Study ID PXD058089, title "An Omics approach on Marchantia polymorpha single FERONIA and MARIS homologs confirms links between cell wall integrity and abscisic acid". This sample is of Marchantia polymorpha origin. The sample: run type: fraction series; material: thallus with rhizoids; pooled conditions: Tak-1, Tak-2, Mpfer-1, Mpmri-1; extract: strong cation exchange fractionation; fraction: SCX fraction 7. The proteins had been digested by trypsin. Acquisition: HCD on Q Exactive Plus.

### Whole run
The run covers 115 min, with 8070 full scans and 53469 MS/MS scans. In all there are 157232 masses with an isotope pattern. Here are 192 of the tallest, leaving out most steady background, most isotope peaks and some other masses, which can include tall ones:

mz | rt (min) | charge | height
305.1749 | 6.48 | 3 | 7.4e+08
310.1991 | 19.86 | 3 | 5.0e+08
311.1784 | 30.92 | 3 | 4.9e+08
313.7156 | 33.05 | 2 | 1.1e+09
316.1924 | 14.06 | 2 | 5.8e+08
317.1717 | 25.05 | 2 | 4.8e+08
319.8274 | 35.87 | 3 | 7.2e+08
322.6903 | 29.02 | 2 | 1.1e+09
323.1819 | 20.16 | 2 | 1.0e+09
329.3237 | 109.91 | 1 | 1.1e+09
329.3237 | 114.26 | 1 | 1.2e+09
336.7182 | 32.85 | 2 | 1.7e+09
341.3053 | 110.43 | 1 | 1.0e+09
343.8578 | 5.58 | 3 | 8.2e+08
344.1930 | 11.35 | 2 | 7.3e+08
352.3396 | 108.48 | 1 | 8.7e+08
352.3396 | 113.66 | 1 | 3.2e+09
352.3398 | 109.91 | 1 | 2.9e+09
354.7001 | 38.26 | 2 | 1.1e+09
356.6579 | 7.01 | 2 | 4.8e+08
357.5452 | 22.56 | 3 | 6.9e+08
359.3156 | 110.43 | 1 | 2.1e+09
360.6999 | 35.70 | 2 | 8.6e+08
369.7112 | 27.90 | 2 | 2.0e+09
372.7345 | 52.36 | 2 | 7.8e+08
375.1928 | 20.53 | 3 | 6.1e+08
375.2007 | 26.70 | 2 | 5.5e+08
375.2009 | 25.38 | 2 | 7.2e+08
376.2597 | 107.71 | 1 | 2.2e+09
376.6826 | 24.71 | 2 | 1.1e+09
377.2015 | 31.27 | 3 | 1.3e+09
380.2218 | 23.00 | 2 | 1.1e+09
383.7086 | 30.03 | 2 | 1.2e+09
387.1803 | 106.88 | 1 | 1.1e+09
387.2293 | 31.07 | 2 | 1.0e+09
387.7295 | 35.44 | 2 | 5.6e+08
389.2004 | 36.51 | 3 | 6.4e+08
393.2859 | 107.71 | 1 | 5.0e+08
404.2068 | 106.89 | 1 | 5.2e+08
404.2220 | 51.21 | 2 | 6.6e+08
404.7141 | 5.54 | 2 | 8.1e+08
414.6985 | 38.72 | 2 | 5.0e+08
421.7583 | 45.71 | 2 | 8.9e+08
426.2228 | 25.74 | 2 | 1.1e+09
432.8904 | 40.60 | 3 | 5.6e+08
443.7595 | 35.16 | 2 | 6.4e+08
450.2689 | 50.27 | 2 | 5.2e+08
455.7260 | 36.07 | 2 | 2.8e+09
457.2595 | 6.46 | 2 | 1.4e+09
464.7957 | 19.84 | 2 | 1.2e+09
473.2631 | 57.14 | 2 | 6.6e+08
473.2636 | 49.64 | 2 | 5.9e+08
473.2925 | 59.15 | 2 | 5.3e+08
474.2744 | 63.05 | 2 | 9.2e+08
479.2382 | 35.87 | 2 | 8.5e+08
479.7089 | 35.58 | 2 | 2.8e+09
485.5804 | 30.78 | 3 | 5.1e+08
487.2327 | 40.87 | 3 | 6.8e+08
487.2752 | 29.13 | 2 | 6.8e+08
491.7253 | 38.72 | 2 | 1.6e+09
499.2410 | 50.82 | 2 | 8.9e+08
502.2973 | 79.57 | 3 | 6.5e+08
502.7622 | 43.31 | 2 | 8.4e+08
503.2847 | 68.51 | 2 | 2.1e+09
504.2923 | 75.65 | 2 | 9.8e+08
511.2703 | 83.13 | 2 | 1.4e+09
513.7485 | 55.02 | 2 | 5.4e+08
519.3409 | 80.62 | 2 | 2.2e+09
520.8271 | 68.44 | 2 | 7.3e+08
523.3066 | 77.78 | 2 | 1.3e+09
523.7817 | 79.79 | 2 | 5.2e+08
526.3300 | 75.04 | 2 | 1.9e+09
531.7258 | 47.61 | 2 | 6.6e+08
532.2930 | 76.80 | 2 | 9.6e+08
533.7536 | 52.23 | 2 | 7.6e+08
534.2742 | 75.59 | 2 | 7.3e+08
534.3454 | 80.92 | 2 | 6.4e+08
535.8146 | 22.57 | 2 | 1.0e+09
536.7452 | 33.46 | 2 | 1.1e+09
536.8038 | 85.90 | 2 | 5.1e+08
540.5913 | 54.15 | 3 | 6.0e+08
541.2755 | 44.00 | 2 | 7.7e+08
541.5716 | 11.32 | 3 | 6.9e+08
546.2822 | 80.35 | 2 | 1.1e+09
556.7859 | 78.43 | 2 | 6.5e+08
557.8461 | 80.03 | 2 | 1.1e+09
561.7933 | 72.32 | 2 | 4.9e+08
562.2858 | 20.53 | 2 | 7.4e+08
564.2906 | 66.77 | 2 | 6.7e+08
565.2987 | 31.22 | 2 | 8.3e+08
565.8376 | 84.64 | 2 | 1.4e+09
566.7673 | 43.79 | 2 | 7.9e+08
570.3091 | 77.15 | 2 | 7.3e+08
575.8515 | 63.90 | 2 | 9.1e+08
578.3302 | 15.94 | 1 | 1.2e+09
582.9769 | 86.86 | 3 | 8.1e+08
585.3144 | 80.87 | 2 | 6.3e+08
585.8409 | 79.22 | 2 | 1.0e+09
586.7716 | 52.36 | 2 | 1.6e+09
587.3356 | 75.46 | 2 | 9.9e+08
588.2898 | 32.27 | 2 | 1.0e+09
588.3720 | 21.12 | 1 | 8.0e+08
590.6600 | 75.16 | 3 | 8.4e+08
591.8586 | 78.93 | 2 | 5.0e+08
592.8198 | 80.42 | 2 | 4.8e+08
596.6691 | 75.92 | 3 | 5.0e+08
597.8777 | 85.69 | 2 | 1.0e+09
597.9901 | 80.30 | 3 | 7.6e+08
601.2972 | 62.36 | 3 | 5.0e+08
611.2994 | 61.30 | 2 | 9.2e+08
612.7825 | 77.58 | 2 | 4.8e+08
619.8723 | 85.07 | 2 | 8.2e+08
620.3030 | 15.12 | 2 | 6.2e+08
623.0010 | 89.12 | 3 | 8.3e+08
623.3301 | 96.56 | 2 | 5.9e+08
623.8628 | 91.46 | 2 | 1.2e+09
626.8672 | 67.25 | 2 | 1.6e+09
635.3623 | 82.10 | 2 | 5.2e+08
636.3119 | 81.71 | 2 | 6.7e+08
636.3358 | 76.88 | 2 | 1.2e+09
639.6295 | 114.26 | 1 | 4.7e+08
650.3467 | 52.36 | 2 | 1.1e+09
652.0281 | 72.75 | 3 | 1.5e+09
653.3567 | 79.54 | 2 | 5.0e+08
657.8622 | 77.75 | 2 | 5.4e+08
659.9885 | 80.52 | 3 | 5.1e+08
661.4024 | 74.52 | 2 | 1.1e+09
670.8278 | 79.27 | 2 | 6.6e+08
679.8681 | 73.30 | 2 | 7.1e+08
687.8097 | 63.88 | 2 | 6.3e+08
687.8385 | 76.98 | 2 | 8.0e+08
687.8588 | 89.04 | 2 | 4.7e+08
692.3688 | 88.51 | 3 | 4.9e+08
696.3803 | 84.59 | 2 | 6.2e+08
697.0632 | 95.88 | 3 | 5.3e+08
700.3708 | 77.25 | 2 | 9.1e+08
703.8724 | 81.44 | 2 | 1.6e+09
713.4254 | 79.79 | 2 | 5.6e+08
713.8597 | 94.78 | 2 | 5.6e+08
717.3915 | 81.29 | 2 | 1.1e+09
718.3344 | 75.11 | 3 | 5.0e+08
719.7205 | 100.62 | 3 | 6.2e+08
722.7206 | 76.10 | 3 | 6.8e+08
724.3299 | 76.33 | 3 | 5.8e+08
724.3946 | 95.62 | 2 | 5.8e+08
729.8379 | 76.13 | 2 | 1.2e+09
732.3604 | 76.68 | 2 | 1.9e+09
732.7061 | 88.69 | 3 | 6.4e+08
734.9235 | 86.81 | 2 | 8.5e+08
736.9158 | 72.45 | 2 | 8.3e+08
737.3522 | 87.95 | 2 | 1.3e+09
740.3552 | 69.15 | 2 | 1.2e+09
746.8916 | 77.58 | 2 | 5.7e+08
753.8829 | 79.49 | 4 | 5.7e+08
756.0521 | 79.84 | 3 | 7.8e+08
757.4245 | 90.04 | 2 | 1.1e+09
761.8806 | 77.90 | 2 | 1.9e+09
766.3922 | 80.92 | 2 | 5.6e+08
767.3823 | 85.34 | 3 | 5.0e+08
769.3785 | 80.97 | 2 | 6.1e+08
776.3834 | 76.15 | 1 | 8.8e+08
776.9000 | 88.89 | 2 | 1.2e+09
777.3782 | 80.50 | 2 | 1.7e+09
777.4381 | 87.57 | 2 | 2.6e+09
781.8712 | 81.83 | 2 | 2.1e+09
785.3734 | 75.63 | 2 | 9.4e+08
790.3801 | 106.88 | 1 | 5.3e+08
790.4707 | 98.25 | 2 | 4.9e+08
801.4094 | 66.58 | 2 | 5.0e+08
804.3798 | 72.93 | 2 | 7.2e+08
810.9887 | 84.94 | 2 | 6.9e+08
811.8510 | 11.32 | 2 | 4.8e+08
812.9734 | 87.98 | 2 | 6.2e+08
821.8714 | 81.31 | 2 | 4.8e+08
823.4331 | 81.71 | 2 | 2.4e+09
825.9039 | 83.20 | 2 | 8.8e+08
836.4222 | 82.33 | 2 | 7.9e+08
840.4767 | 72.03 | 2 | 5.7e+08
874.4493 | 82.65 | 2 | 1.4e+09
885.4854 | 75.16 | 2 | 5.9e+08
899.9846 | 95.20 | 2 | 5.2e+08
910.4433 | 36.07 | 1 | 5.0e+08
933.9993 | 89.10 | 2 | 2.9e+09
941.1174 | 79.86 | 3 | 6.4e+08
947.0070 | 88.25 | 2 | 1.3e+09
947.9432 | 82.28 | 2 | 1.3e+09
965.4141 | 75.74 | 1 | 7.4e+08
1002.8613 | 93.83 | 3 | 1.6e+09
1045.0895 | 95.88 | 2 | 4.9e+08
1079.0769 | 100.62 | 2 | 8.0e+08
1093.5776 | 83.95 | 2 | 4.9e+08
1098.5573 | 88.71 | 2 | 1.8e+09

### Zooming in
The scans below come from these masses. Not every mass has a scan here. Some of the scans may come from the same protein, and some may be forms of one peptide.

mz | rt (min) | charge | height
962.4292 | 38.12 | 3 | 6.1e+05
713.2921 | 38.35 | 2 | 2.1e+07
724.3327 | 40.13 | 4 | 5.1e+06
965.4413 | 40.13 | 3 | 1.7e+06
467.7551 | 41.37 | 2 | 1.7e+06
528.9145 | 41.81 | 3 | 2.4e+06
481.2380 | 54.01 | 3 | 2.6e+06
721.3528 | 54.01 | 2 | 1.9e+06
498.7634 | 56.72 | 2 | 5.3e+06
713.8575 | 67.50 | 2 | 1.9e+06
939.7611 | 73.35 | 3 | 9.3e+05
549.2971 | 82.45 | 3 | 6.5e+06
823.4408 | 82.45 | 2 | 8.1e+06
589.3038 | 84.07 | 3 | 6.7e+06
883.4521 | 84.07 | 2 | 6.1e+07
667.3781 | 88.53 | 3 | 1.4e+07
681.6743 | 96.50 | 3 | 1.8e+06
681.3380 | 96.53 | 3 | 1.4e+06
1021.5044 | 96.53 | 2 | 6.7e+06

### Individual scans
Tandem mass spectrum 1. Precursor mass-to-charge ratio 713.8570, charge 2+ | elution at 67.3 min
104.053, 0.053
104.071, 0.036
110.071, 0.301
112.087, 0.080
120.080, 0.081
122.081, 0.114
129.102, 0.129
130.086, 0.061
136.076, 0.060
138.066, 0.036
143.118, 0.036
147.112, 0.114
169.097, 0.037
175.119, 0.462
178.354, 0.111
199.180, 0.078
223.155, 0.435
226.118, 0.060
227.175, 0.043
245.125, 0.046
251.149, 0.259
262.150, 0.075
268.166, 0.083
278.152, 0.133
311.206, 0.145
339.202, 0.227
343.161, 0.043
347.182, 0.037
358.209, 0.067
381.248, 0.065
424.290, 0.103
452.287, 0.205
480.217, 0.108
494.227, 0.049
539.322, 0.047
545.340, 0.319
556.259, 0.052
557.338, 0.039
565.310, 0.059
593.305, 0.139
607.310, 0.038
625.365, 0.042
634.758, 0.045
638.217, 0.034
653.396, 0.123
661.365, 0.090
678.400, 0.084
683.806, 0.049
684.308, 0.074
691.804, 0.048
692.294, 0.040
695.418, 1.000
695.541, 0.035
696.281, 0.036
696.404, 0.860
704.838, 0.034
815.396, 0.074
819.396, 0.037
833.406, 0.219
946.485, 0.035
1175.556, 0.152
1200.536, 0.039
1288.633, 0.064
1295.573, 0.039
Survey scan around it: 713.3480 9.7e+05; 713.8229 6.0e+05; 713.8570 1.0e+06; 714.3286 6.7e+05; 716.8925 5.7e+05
Fragment assignments:
ion	m/z
y1	147.112
y2	278.152
y4	494.227
y5	607.310
y7	833.406
y8	946.485
y10	1175.556
y11	1288.633
b2	251.149
b4	480.217
b5	593.305
b7	819.396
y1-H2O	129.102
y1-NH3	130.086
y7-H2O	815.396
b3-H2O	347.182
a2	223.155
a5	565.310
precursor-NH3++	704.838
internal IND	343.161
internal PELTD	556.259
Imm-M	104.053
Imm-H	110.071
First choice: HINDIPELTDMK picked at isotope +1 (prob. 99%)

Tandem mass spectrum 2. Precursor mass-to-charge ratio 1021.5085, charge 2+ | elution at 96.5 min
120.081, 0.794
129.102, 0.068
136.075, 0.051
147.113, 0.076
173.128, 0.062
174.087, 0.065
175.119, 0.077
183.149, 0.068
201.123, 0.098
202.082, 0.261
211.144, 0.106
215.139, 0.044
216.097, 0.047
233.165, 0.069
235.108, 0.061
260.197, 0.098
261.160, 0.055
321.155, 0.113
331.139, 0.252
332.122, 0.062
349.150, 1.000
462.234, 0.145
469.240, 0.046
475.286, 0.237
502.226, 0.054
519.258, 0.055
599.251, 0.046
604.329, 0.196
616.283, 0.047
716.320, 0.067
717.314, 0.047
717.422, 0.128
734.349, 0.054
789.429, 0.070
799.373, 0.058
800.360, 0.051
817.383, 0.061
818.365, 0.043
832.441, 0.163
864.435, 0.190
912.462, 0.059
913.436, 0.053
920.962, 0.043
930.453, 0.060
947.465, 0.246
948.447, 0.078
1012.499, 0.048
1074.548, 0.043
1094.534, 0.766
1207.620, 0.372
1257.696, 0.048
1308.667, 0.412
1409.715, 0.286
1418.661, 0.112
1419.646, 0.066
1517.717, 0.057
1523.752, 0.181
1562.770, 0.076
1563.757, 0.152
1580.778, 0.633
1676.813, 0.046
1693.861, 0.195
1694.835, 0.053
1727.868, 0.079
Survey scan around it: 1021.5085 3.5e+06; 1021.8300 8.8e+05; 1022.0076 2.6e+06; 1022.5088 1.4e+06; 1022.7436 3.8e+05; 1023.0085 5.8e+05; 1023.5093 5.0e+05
Fragment assignments:
ion	m/z
y1	147.113
y2	260.197
y4	475.286
y5	604.329
y7	832.441
y8	947.465
y9	1094.534
y10	1207.620
y11	1308.667
y12	1409.715
y13	1523.752
y14	1580.778
y15	1693.861
y16++	920.962
b2	202.082
b3	349.150
b4	462.234
b5	519.258
b7	734.349
y1-H2O	129.102
y14-H2O	1562.770
y14-NH3	1563.757
y16-NH3++	912.462
b3-H2O	331.139
b3-NH3	332.122
b5-NH3	502.226
b7-NH3	717.314
b8-H2O	817.383
b8-NH3	818.365
a2	174.087
a3	321.155
precursor-H2O++	1012.499
internal TI	215.139
internal NT	216.097
internal FL-CO	233.165
internal SF	235.108
internal FL	261.160
Imm-F	120.081
First choice: NSFLGNTTIFDDIESQLK (prob. 99%)

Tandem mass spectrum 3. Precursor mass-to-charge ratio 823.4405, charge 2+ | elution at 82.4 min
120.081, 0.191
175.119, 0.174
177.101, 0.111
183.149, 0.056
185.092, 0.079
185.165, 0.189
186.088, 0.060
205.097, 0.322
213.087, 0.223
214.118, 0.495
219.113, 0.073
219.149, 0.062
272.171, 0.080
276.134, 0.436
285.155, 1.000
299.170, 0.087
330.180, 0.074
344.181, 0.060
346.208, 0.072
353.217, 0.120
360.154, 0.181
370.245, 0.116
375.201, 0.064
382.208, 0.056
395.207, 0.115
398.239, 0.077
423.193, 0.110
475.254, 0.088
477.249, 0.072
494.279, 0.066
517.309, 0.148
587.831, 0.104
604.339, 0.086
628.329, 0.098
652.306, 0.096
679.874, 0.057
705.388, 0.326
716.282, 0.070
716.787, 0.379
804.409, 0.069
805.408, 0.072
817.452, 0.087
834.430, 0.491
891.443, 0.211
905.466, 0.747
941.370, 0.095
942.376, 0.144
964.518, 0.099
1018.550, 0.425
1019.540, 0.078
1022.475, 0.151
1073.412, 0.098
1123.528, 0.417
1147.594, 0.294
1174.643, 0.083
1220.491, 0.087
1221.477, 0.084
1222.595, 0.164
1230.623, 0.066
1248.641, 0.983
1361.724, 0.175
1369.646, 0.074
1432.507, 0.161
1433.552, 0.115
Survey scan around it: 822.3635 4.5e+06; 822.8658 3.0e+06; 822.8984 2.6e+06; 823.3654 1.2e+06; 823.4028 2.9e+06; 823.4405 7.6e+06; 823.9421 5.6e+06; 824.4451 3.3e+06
Fragment assignments:
ion	m/z
y1	175.119
y5	517.309
y6	604.339
y7	705.388
y8	834.430
y9	905.466
y10	1018.550
y11	1147.594
y12	1248.641
y13	1361.724
b2	214.118
b3	285.155
b4	398.239
b6	628.329
y12-H2O	1230.623
a4	370.245
internal NA	186.088
internal NAI	299.170
internal ITE	344.181
First choice: VNAITELAETSGTALR (prob. 99%)
Looks chimeric with: GFAFVTMSTVEEAQK/2 at m/z 822.90, with b2 205.097, b3 276.134, y3 346.208, y4 475.254, y7 804.409, y8 891.443, y9 1022.475, y10 1123.528, y11 1222.595

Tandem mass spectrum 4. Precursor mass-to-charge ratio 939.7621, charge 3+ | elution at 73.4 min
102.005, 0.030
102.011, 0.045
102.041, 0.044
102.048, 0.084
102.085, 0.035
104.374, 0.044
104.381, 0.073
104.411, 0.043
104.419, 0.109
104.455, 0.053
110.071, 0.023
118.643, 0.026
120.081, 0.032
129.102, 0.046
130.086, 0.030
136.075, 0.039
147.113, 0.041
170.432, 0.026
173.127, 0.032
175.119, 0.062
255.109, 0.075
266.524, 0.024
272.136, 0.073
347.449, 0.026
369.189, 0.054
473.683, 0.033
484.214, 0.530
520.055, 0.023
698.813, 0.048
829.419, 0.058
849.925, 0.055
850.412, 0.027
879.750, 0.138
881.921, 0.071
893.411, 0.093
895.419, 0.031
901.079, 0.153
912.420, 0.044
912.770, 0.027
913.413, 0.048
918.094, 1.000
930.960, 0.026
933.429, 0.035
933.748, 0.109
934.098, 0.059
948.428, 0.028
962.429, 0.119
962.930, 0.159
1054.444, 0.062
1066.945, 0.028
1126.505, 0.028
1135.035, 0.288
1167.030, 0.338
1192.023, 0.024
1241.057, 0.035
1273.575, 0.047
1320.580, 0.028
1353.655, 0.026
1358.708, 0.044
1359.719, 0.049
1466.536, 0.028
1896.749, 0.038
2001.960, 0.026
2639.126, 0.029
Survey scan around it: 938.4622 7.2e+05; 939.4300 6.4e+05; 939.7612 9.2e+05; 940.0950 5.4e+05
Fragment assignments:
ion	m/z
y1	175.119
y8	893.411
y15++	881.921
y20++	1167.030
y23+++	901.079
b2	272.136
b3	369.189
b4	484.214
b9	1054.444
b11++	698.813
b16++	962.429
b20++	1126.505
y8-CH4SO	829.419
y20-CH4SO++	1135.035
b2-NH3	255.109
precursor-CH4SO+++	918.094
precursor-H2O+++	933.429
precursor-NH3+++	933.748
Imm-F	120.081
b16++ isotope	962.930
First choice: DRPDPETNEWRPAPFDASAVENM[Oxidation]R picked at isotope +1 (prob. 90%)

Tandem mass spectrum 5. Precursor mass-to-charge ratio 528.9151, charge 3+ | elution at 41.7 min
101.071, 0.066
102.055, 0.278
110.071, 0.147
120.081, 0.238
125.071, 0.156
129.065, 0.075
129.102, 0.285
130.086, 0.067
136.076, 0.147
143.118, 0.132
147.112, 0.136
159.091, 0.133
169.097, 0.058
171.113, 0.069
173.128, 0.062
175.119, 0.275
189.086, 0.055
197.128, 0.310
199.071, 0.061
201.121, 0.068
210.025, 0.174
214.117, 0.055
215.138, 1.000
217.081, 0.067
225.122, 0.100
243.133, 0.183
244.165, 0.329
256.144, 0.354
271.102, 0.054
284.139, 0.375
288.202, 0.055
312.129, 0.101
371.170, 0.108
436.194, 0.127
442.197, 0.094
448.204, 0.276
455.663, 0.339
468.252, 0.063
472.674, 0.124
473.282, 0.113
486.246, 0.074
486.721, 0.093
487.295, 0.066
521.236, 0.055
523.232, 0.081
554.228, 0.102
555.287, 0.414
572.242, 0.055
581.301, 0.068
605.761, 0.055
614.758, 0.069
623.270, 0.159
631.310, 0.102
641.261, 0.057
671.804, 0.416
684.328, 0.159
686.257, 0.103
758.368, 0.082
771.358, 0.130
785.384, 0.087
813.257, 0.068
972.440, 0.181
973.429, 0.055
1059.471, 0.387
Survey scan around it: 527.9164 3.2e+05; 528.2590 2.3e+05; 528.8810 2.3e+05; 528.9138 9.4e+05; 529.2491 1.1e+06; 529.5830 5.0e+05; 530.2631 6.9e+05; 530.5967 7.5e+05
Fragment assignments:
ion	m/z
y1	147.112
y2	244.165
y4	468.252
y5	555.287
y6	684.328
y7	771.358
y10	972.440
y10++	486.721
y11	1059.471
y12++	623.270
y13++	671.804
y13+++	448.204
b2	243.133
y1-H2O	129.102
y1-NH3	130.086
y11-H2O++	521.236
y12-NH3++	614.758
b2-H2O	225.122
a1	102.055
a2	215.138
precursor-NH3+++	523.232
internal SE-CO	189.086
internal SE-H2O	199.071
internal SE	217.081
internal PW-CO	256.144
internal PW	284.139
internal SSH	312.129
internal PWS	371.170
internal PWSGGS	572.242
Imm-H	110.071
Imm-W	159.091
First choice: ELPWSGGSSESSHPK (prob. 99%)

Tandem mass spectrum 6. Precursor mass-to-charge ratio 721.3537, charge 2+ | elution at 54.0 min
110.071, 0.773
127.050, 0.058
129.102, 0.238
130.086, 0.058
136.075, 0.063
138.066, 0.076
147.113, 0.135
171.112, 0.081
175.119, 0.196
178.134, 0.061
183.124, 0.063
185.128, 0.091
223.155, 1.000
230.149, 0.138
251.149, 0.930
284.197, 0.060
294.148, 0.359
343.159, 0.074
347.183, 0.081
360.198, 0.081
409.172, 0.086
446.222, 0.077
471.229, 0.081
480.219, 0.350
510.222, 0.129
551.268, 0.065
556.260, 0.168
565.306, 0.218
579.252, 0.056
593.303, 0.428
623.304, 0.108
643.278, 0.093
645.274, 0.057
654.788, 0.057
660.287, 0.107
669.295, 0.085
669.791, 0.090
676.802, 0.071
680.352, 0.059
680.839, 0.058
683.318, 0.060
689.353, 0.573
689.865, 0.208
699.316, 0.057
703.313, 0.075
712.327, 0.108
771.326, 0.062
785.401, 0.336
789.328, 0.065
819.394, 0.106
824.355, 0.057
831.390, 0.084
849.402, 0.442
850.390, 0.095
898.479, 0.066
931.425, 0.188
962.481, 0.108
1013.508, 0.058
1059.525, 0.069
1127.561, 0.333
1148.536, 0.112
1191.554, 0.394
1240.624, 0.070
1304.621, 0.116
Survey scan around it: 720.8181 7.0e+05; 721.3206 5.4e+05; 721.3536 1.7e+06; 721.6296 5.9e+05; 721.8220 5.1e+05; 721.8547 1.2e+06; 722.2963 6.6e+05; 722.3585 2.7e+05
Fragment assignments:
ion	m/z
y1	147.113
y2	294.148
y3	409.172
y4	510.222
y5	623.304
y7	849.402
y8	962.481
y10	1191.554
y11	1304.621
b2	251.149
b4	480.219
b5	593.303
b7	819.394
y1-H2O	129.102
y1-NH3	130.086
y2-CH4SO	230.149
y4-CH4SO	446.222
y7-CH4SO	785.401
y7-H2O	831.390
y8-CH4SO	898.479
y9-CH4SO	1013.508
y10-CH4SO	1127.561
b3-H2O	347.183
a2	223.155
a5	565.306
precursor-CH4SO++	689.353
internal IND	343.159
internal PELTD	556.260
Imm-H	110.071
First choice: HINDIPELTDM[Oxidation]K (prob. 99%)

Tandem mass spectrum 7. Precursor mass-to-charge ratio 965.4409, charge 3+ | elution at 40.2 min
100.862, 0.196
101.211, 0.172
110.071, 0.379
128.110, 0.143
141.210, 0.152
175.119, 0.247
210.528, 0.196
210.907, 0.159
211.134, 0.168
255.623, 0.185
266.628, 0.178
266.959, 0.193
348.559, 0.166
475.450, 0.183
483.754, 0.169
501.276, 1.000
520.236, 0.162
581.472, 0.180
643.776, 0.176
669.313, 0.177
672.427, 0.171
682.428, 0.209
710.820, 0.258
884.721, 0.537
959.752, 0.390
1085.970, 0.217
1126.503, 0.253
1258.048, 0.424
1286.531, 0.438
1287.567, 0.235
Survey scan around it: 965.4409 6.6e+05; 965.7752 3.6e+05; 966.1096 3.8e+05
Fragment assignments:
ion	m/z
y1	175.119
y4	501.276
y9++	520.236
y10	1126.503
y11	1286.531
y11++	643.776
y24++	1258.048
y25+++	884.721
b13++	669.313
b14-H2O++	710.820
precursor-NH3+++	959.752
Imm-H	110.071
First choice: LEHGTNADVQNSATAVC[Carbamidomethyl]SANESHPQTR (prob. 60%); alternatively something unlisted (prob. 40%)

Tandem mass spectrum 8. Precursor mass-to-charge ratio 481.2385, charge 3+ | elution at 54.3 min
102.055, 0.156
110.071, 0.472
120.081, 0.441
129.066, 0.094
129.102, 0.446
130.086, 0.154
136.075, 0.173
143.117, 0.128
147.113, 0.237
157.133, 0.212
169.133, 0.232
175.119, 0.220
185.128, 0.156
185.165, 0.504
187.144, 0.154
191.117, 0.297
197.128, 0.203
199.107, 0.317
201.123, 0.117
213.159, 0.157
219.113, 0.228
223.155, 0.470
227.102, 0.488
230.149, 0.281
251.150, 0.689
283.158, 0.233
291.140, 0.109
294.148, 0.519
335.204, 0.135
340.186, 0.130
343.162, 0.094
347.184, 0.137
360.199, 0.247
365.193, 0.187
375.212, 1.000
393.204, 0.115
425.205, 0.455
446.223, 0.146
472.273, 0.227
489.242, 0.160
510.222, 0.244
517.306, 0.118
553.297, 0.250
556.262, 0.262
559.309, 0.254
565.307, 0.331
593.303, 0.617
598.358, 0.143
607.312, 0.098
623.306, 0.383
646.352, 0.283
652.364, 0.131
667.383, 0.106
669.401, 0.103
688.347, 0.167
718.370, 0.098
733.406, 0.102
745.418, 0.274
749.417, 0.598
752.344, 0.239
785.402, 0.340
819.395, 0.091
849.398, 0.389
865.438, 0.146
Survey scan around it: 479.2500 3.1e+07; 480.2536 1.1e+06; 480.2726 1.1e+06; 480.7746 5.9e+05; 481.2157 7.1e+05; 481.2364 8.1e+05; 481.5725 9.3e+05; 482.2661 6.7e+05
The same neutral mass as scan 6, in a different charge state and at about the same time. The peaks in common include that scan's b2, b5, b7, y1, y2, y4, y5 and y7.
Fragment assignments:
ion	m/z
y1	147.113
y2	294.148
y4	510.222
y5	623.306
y6	752.344
y7	849.398
y7++	425.205
b2	251.150
b3	365.193
b5	593.303
b7	819.395
y1-H2O	129.102
y1-NH3	130.086
y2-CH4SO	230.149
y4-CH4SO	446.223
y5-CH4SO	559.309
y6-CH4SO	688.347
y7-CH4SO	785.402
y7-CH4SO++	393.204
b3-H2O	347.184
a2	223.155
a5	565.307
internal IPE	340.186
internal IND	343.162
internal PELTD	556.262
Imm-E	102.055
Imm-H	110.071
First choice: HINDIPELTDM[Oxidation]K (prob. 99%)

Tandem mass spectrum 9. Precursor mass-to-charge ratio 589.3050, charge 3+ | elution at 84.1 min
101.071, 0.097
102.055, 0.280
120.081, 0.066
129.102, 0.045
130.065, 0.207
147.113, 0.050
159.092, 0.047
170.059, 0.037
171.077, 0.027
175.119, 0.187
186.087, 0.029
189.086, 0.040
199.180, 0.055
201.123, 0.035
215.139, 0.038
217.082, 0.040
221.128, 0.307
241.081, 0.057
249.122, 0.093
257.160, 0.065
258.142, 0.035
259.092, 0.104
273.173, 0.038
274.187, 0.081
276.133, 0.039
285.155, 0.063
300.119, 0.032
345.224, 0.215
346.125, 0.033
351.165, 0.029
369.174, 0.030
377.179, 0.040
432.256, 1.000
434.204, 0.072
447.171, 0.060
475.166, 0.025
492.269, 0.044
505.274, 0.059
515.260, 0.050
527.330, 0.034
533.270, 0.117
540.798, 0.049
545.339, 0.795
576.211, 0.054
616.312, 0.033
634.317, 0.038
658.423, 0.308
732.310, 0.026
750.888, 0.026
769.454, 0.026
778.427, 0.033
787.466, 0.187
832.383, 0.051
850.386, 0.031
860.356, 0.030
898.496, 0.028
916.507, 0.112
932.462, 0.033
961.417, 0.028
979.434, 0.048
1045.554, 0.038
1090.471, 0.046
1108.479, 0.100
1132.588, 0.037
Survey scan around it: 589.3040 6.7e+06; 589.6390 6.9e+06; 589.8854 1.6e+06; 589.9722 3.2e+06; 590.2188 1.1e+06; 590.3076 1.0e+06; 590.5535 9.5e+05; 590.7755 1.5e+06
Fragment assignments:
ion	m/z
y1	175.119
y2	274.187
y3	345.224
y4	432.256
y5	545.339
y5++	273.173
y6	658.423
y7	787.466
y8	916.507
y9	1045.554
y10	1132.588
b2	249.122
b3	377.179
b4	434.204
b5	533.270
b6	634.317
b8	850.386
b9	979.434
b10	1108.479
y2-NH3	257.160
y5-H2O	527.330
y7-H2O	769.454
y8-H2O	898.496
b5-H2O	515.260
b6-H2O	616.312
b8-H2O	832.383
b9-H2O	961.417
b10-H2O	1090.471
a2	221.128
a5	505.274
internal TS-H2O	171.077
internal QG	186.087
internal TS	189.086
internal VT	201.123
internal SE	217.082
internal EE-H2O	241.081
internal GVT	258.142
internal EE	259.092
internal FQ	276.133
internal QGV	285.155
internal SEE	346.125
internal TSEE	447.171
internal SEEE	475.166
Imm-Q	101.071
Imm-E	102.055
Imm-F	120.081
First choice: TFQGVTSEEELLSAVR (prob. 99%)

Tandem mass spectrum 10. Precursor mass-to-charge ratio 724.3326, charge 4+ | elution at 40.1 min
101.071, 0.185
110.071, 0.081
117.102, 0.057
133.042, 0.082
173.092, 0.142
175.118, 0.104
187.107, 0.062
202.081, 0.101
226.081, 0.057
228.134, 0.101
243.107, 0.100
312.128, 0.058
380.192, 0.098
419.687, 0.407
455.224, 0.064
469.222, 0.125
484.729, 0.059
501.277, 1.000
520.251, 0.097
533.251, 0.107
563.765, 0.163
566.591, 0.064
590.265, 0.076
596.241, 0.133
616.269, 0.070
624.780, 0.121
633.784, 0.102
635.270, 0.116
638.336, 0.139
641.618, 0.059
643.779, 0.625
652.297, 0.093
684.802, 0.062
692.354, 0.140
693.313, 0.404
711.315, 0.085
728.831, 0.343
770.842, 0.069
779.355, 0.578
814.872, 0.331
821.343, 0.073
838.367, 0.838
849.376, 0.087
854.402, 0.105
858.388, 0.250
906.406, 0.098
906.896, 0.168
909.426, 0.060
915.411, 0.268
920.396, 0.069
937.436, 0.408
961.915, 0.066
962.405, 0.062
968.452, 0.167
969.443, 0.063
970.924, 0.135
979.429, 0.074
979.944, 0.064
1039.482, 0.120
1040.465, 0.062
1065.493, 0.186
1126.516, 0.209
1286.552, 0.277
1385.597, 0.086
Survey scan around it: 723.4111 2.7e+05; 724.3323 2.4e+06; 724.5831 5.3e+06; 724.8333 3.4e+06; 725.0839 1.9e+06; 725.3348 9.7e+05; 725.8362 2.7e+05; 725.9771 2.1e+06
Fragment assignments:
ion	m/z
y1	175.118
y4	501.277
y5	638.336
y7	854.402
y8	968.452
y8++	484.729
y9	1039.482
y9++	520.251
y10	1126.516
y10++	563.765
y11	1286.552
y11++	643.779
y12++	693.313
y13++	728.831
y14++	779.355
y15++	814.872
y16++	858.388
y17++	915.411
b3	380.192
b6	652.297
b8	838.367
b8++	419.687
b9	937.436
b9++	469.222
b10	1065.493
b10++	533.251
b11++	590.265
b12++	633.784
y12-NH3++	684.802
y14-NH3++	770.842
y16-H2O++	849.376
y17-H2O++	906.406
y17-NH3++	906.896
y18-NH3++	970.924
b6-NH3	635.270
b8-NH3	821.343
b12-H2O++	624.780
b14-NH3++	711.315
internal AT	173.092
internal NS	202.081
internal VQ	228.134
internal QN	243.107
Imm-Q	101.071
Imm-H	110.071
Imm-C(cam)	133.042
First choice: LEHGTNADVQNSATAVC[Carbamidomethyl]SANESHPQTR (prob. 99%)

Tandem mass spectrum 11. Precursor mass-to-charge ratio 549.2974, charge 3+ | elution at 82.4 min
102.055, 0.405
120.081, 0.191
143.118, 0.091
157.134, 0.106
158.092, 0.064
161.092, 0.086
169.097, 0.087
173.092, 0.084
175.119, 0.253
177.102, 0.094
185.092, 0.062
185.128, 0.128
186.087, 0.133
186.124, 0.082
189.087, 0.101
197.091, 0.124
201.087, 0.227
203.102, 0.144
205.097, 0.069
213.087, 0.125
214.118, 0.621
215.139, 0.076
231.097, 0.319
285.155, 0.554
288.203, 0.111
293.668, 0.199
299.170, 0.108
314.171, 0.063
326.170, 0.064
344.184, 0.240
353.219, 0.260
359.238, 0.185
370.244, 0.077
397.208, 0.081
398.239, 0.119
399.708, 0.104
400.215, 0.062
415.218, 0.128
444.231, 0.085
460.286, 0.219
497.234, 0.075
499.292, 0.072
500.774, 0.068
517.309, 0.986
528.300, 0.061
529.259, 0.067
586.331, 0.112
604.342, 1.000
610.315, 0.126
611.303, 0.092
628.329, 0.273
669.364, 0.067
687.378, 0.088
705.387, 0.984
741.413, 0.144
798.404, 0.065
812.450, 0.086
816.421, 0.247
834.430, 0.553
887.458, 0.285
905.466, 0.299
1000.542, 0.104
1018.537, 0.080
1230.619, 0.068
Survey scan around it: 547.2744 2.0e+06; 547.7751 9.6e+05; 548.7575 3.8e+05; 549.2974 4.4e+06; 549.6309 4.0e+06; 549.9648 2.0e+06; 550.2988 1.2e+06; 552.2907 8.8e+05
The same neutral mass as scan 3, at another charge and at about the same time. Recurring here: that scan's b4, b6, y1, y5, y6, y7, y8 and y9.
Fragment assignments:
ion	m/z
y1	175.119
y2	288.203
y3	359.238
y4	460.286
y5	517.309
y6	604.342
y7	705.387
y8	834.430
y9	905.466
b2	214.118
b3	285.155
b4	398.239
b5	499.292
b6	628.329
b7	741.413
b8	812.450
y1-NH3	158.092
y6-H2O	586.331
y6-H2O++	293.668
y7-H2O	687.378
y8-H2O	816.421
y9-H2O	887.458
y9-H2O++	444.231
y10-H2O	1000.542
y10-H2O++	500.774
b2-NH3	197.091
b6-H2O	610.315
b6-NH3	611.303
a2	186.124
a4	370.244
internal AI-CO	157.134
internal TS-CO	161.092
internal TA	173.092
internal AI	185.128
internal NA	186.087
internal TS	189.087
internal AE	201.087
internal TE-CO	203.102
internal TE-H2O	213.087
internal IT	215.139
internal TE	231.097
internal NAI	299.170
internal ELA	314.171
internal ITE-H2O	326.170
internal ITE	344.184
internal NAIT	400.215
internal AITE	415.218
Imm-E	102.055
First choice: VNAITELAETSGTALR (prob. 99%)

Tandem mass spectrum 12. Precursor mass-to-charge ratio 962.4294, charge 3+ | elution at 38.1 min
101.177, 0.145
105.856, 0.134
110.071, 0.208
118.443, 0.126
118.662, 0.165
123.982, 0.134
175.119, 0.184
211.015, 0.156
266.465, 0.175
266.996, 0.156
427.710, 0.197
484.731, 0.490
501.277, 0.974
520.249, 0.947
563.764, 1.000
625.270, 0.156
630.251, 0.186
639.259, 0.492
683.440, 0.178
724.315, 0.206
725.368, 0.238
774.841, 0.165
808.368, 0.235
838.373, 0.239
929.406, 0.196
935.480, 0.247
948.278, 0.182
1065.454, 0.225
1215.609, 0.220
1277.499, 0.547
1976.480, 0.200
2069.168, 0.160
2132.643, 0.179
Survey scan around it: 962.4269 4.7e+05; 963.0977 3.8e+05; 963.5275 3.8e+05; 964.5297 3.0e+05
Fragment assignments:
ion	m/z
y1	175.119
y4	501.277
y6	725.368
y7++	427.710
y8++	484.731
y9++	520.249
y10++	563.764
y11++	639.259
y13++	724.315
y14++	774.841
b8	838.373
y11-H2O++	630.251
b12-NH3++	625.270
Imm-H	110.071
First choice: LEHGTNADVQNSATAVC[Trioxidation]SANESHPQTR (prob. 35%); alternatively something unlisted (prob. 65%)

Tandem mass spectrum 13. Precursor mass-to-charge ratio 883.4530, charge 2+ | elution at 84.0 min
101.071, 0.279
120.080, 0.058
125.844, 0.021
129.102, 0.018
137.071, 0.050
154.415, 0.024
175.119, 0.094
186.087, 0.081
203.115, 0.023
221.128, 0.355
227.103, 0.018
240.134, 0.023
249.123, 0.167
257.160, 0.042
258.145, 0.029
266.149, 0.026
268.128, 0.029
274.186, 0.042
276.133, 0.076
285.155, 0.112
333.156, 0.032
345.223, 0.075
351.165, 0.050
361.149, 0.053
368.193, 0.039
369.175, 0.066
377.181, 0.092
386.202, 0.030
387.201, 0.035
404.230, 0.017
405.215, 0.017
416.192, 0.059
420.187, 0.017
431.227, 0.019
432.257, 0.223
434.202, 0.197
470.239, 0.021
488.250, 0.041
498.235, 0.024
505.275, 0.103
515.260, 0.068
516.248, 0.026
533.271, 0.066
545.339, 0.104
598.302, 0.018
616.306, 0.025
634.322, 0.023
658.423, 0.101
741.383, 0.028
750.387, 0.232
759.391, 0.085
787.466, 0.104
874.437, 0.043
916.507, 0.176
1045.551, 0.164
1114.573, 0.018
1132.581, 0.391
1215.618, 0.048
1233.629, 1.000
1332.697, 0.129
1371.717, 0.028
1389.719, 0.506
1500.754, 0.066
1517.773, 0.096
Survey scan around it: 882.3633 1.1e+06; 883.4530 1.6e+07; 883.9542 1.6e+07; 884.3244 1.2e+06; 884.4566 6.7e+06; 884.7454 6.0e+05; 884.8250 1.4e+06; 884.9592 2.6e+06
Same neutral mass as scan 9, in a different charge state and at about the same time. Shared peaks include scan 9's y3, y4, y5, y6, y7, y8, y9 and y10.
Fragment assignments:
ion	m/z
y1	175.119
y2	274.186
y3	345.223
y4	432.257
y5	545.339
y6	658.423
y7	787.466
y8	916.507
y9	1045.551
y10	1132.581
y11	1233.629
y12	1332.697
y13	1389.719
y14	1517.773
y14++	759.391
b2	249.123
b3	377.181
b4	434.202
b5	533.271
b6	634.322
y2-NH3	257.160
y10-H2O	1114.573
y11-H2O	1215.618
y13-H2O	1371.717
y14-NH3	1500.754
y14-H2O++	750.387
b4-H2O	416.192
b5-H2O	515.260
b5-NH3	516.248
b6-H2O	616.306
a2	221.128
a5	505.275
precursor-H2O++	874.437
internal QG	186.087
internal GVT-H2O	240.134
internal GVT	258.145
internal FQ	276.133
internal QGV	285.155
internal FQG	333.156
internal QGVT	386.202
Imm-Q	101.071
Imm-F	120.080
First choice: TFQGVTSEEELLSAVR (prob. 99%)

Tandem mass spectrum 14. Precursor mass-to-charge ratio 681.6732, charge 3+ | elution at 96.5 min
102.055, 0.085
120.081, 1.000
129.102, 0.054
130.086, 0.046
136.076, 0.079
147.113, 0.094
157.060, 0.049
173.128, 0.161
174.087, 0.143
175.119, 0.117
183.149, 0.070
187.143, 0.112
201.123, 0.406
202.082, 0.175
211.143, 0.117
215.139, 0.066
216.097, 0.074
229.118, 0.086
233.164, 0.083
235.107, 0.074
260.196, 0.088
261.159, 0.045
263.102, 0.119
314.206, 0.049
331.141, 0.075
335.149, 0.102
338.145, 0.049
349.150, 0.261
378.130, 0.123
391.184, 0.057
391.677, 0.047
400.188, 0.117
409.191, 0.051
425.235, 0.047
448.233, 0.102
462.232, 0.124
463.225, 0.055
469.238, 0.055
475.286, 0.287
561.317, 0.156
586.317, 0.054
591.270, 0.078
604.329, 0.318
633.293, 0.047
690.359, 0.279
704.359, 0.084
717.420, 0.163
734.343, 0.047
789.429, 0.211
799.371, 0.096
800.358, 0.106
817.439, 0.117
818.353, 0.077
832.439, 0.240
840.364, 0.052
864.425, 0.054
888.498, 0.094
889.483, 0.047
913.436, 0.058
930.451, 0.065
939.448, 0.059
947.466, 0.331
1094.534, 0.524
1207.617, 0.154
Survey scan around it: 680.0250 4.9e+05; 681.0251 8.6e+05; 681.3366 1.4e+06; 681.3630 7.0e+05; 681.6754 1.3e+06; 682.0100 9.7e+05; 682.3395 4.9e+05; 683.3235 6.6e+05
Fragment assignments:
ion	m/z
y1	147.113
y2	260.196
y4	475.286
y5	604.329
y7	832.439
y8	947.466
y9	1094.534
y10	1207.617
b2	202.082
b3	349.150
b4	462.232
b6	633.293
b7	734.343
y1-H2O	129.102
y1-NH3	130.086
y5-H2O	586.317
b3-H2O	331.141
a2	174.087
internal TI-CO	187.143
internal DI-CO	201.123
internal TI	215.139
internal NT	216.097
internal DI	229.118
internal FL-CO	233.164
internal SF	235.107
internal FL	261.159
internal FD	263.102
internal FDD	378.130
Imm-E	102.055
Imm-F	120.081
First choice: NSFLGNTTIFDDIESQLK picked at isotope +1 (prob. 99%)

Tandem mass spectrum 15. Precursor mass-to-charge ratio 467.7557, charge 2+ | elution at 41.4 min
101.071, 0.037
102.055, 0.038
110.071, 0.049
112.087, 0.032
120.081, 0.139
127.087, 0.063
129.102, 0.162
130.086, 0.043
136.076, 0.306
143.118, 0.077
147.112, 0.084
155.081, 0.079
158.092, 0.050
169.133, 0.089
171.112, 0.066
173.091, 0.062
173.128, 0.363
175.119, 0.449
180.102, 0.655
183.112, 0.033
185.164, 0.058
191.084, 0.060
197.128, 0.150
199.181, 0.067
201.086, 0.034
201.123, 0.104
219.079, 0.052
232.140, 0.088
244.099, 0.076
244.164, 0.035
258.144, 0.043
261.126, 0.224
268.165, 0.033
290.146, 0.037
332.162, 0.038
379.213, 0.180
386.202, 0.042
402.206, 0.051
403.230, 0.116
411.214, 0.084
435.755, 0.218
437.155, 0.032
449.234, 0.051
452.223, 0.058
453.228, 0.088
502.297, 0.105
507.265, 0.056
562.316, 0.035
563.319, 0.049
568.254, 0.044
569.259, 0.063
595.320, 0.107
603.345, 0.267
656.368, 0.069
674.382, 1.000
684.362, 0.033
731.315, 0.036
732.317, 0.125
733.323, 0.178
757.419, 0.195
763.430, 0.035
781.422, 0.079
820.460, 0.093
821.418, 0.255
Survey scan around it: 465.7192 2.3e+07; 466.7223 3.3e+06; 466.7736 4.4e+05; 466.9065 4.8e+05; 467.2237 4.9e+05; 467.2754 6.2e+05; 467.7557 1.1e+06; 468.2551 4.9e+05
Fragment assignments:
ion	m/z
y1	175.119
y2	290.146
y3	403.230
y4	502.297
y5	603.345
y6	674.382
y7	821.418
y7++	411.214
b2	261.126
b3	332.162
y1-NH3	158.092
y3-NH3	386.202
y6-H2O	656.368
y7-CH4SO	757.419
y7-CH4SO++	379.213
y7-H2O++	402.206
b2-CH4SO	197.128
b3-CH4SO	268.165
precursor-CH4SO++	435.755
Imm-R-NH3	112.087
First choice: IM[Oxidation]ATVLDR (prob. 99%)

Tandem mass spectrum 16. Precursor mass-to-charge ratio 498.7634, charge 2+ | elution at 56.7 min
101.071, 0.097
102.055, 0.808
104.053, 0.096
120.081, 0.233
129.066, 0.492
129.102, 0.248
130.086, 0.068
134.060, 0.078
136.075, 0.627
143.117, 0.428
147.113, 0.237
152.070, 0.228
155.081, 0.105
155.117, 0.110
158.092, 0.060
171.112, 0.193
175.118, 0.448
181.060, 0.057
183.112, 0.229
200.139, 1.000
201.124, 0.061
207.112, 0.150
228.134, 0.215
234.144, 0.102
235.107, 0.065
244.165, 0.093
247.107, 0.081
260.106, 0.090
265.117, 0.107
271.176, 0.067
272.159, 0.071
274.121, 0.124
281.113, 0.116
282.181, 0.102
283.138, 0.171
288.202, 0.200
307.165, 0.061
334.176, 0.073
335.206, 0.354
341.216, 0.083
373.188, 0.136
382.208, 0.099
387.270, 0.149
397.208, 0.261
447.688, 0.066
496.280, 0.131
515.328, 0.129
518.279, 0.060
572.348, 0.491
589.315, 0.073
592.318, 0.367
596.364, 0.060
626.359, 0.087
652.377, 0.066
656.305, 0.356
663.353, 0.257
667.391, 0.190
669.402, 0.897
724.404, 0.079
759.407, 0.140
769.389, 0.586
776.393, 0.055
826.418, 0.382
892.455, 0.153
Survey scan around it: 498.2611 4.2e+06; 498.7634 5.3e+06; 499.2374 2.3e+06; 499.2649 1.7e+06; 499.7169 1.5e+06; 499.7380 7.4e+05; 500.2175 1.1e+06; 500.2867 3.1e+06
Fragment assignments:
ion	m/z
y1	147.113
y2	234.144
y3	397.208
y4	496.280
y5	656.305
y6	769.389
b2	228.134
b3	341.216
y1-H2O	129.102
y1-NH3	130.086
a2	200.139
internal LC[Carbamidomethyl]V	373.188
Imm-Y	136.075
First choice: NLLC[Carbamidomethyl]VYSK (prob. 99%)
Looks chimeric with: AVYAGVNFR/2 at m/z 498.77, with b2 171.112, y1 175.118, b3 334.176, y5 592.318, y6 663.353, y7 826.418

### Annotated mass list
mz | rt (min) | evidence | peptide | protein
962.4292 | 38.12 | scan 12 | LEHGTNADVQNSATAVC[Trioxidation]SANESHPQTR (only a guess) | glycerol-3-phosphate 1-O-acyltransferase (A0A176VTE1), if the peptide is right
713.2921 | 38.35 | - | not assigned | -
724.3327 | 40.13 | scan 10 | LEHGTNADVQNSATAVC[Carbamidomethyl]SANESHPQTR | glycerol-3-phosphate 1-O-acyltransferase (A0A176VTE1)
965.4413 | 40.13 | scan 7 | LEHGTNADVQNSATAVC[Carbamidomethyl]SANESHPQTR (uncertain) | glycerol-3-phosphate 1-O-acyltransferase (A0A176VTE1), if the peptide is right
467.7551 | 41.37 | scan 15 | IM[Oxidation]ATVLDR | glycerol-3-phosphate 1-O-acyltransferase (A0A176VTE1)
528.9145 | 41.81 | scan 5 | ELPWSGGSSESSHPK | glycerol-3-phosphate 1-O-acyltransferase (A0A176VTE1)
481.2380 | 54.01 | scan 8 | HINDIPELTDM[Oxidation]K | glycerol-3-phosphate 1-O-acyltransferase (A0A176VTE1)
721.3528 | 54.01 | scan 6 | HINDIPELTDM[Oxidation]K | glycerol-3-phosphate 1-O-acyltransferase (A0A176VTE1)
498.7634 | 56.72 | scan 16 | NLLC[Carbamidomethyl]VYSK | glycerol-3-phosphate 1-O-acyltransferase (A0A176VTE1)
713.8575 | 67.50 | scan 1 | HINDIPELTDMK picked at isotope +1 | glycerol-3-phosphate 1-O-acyltransferase (A0A176VTE1)
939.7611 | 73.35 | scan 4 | DRPDPETNEWRPAPFDASAVENM[Oxidation]R picked at isotope +1 | glycerol-3-phosphate 1-O-acyltransferase (A0A176VTE1)
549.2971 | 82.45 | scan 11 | VNAITELAETSGTALR | glycerol-3-phosphate 1-O-acyltransferase (A0A176VTE1)
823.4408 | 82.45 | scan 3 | VNAITELAETSGTALR | glycerol-3-phosphate 1-O-acyltransferase (A0A176VTE1)
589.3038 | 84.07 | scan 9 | TFQGVTSEEELLSAVR | glycerol-3-phosphate 1-O-acyltransferase (A0A176VTE1)
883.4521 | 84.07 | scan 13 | TFQGVTSEEELLSAVR | glycerol-3-phosphate 1-O-acyltransferase (A0A176VTE1)
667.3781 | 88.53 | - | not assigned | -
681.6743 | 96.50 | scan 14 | NSFLGNTTIFDDIESQLK picked at isotope +1 | glycerol-3-phosphate 1-O-acyltransferase (A0A176VTE1)
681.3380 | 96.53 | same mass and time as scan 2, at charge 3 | NSFLGNTTIFDDIESQLK | glycerol-3-phosphate 1-O-acyltransferase (A0A176VTE1)
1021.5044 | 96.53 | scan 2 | NSFLGNTTIFDDIESQLK | glycerol-3-phosphate 1-O-acyltransferase (A0A176VTE1)

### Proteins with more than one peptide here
- Scans 1, 2, 3, 4, 5, 6, 8, 9, 10, 11, 13, 14, 15 and 16: 9 peptides of glycerol-3-phosphate 1-O-acyltransferase (AXG93_2402s1280, A0A176VTE1). These scans cover residues 58-72, 76-134, 176-183, 223-240, 297-304, 306-317 and 348-371 of its 496 residues. Scans 7 and 12 may belong here too.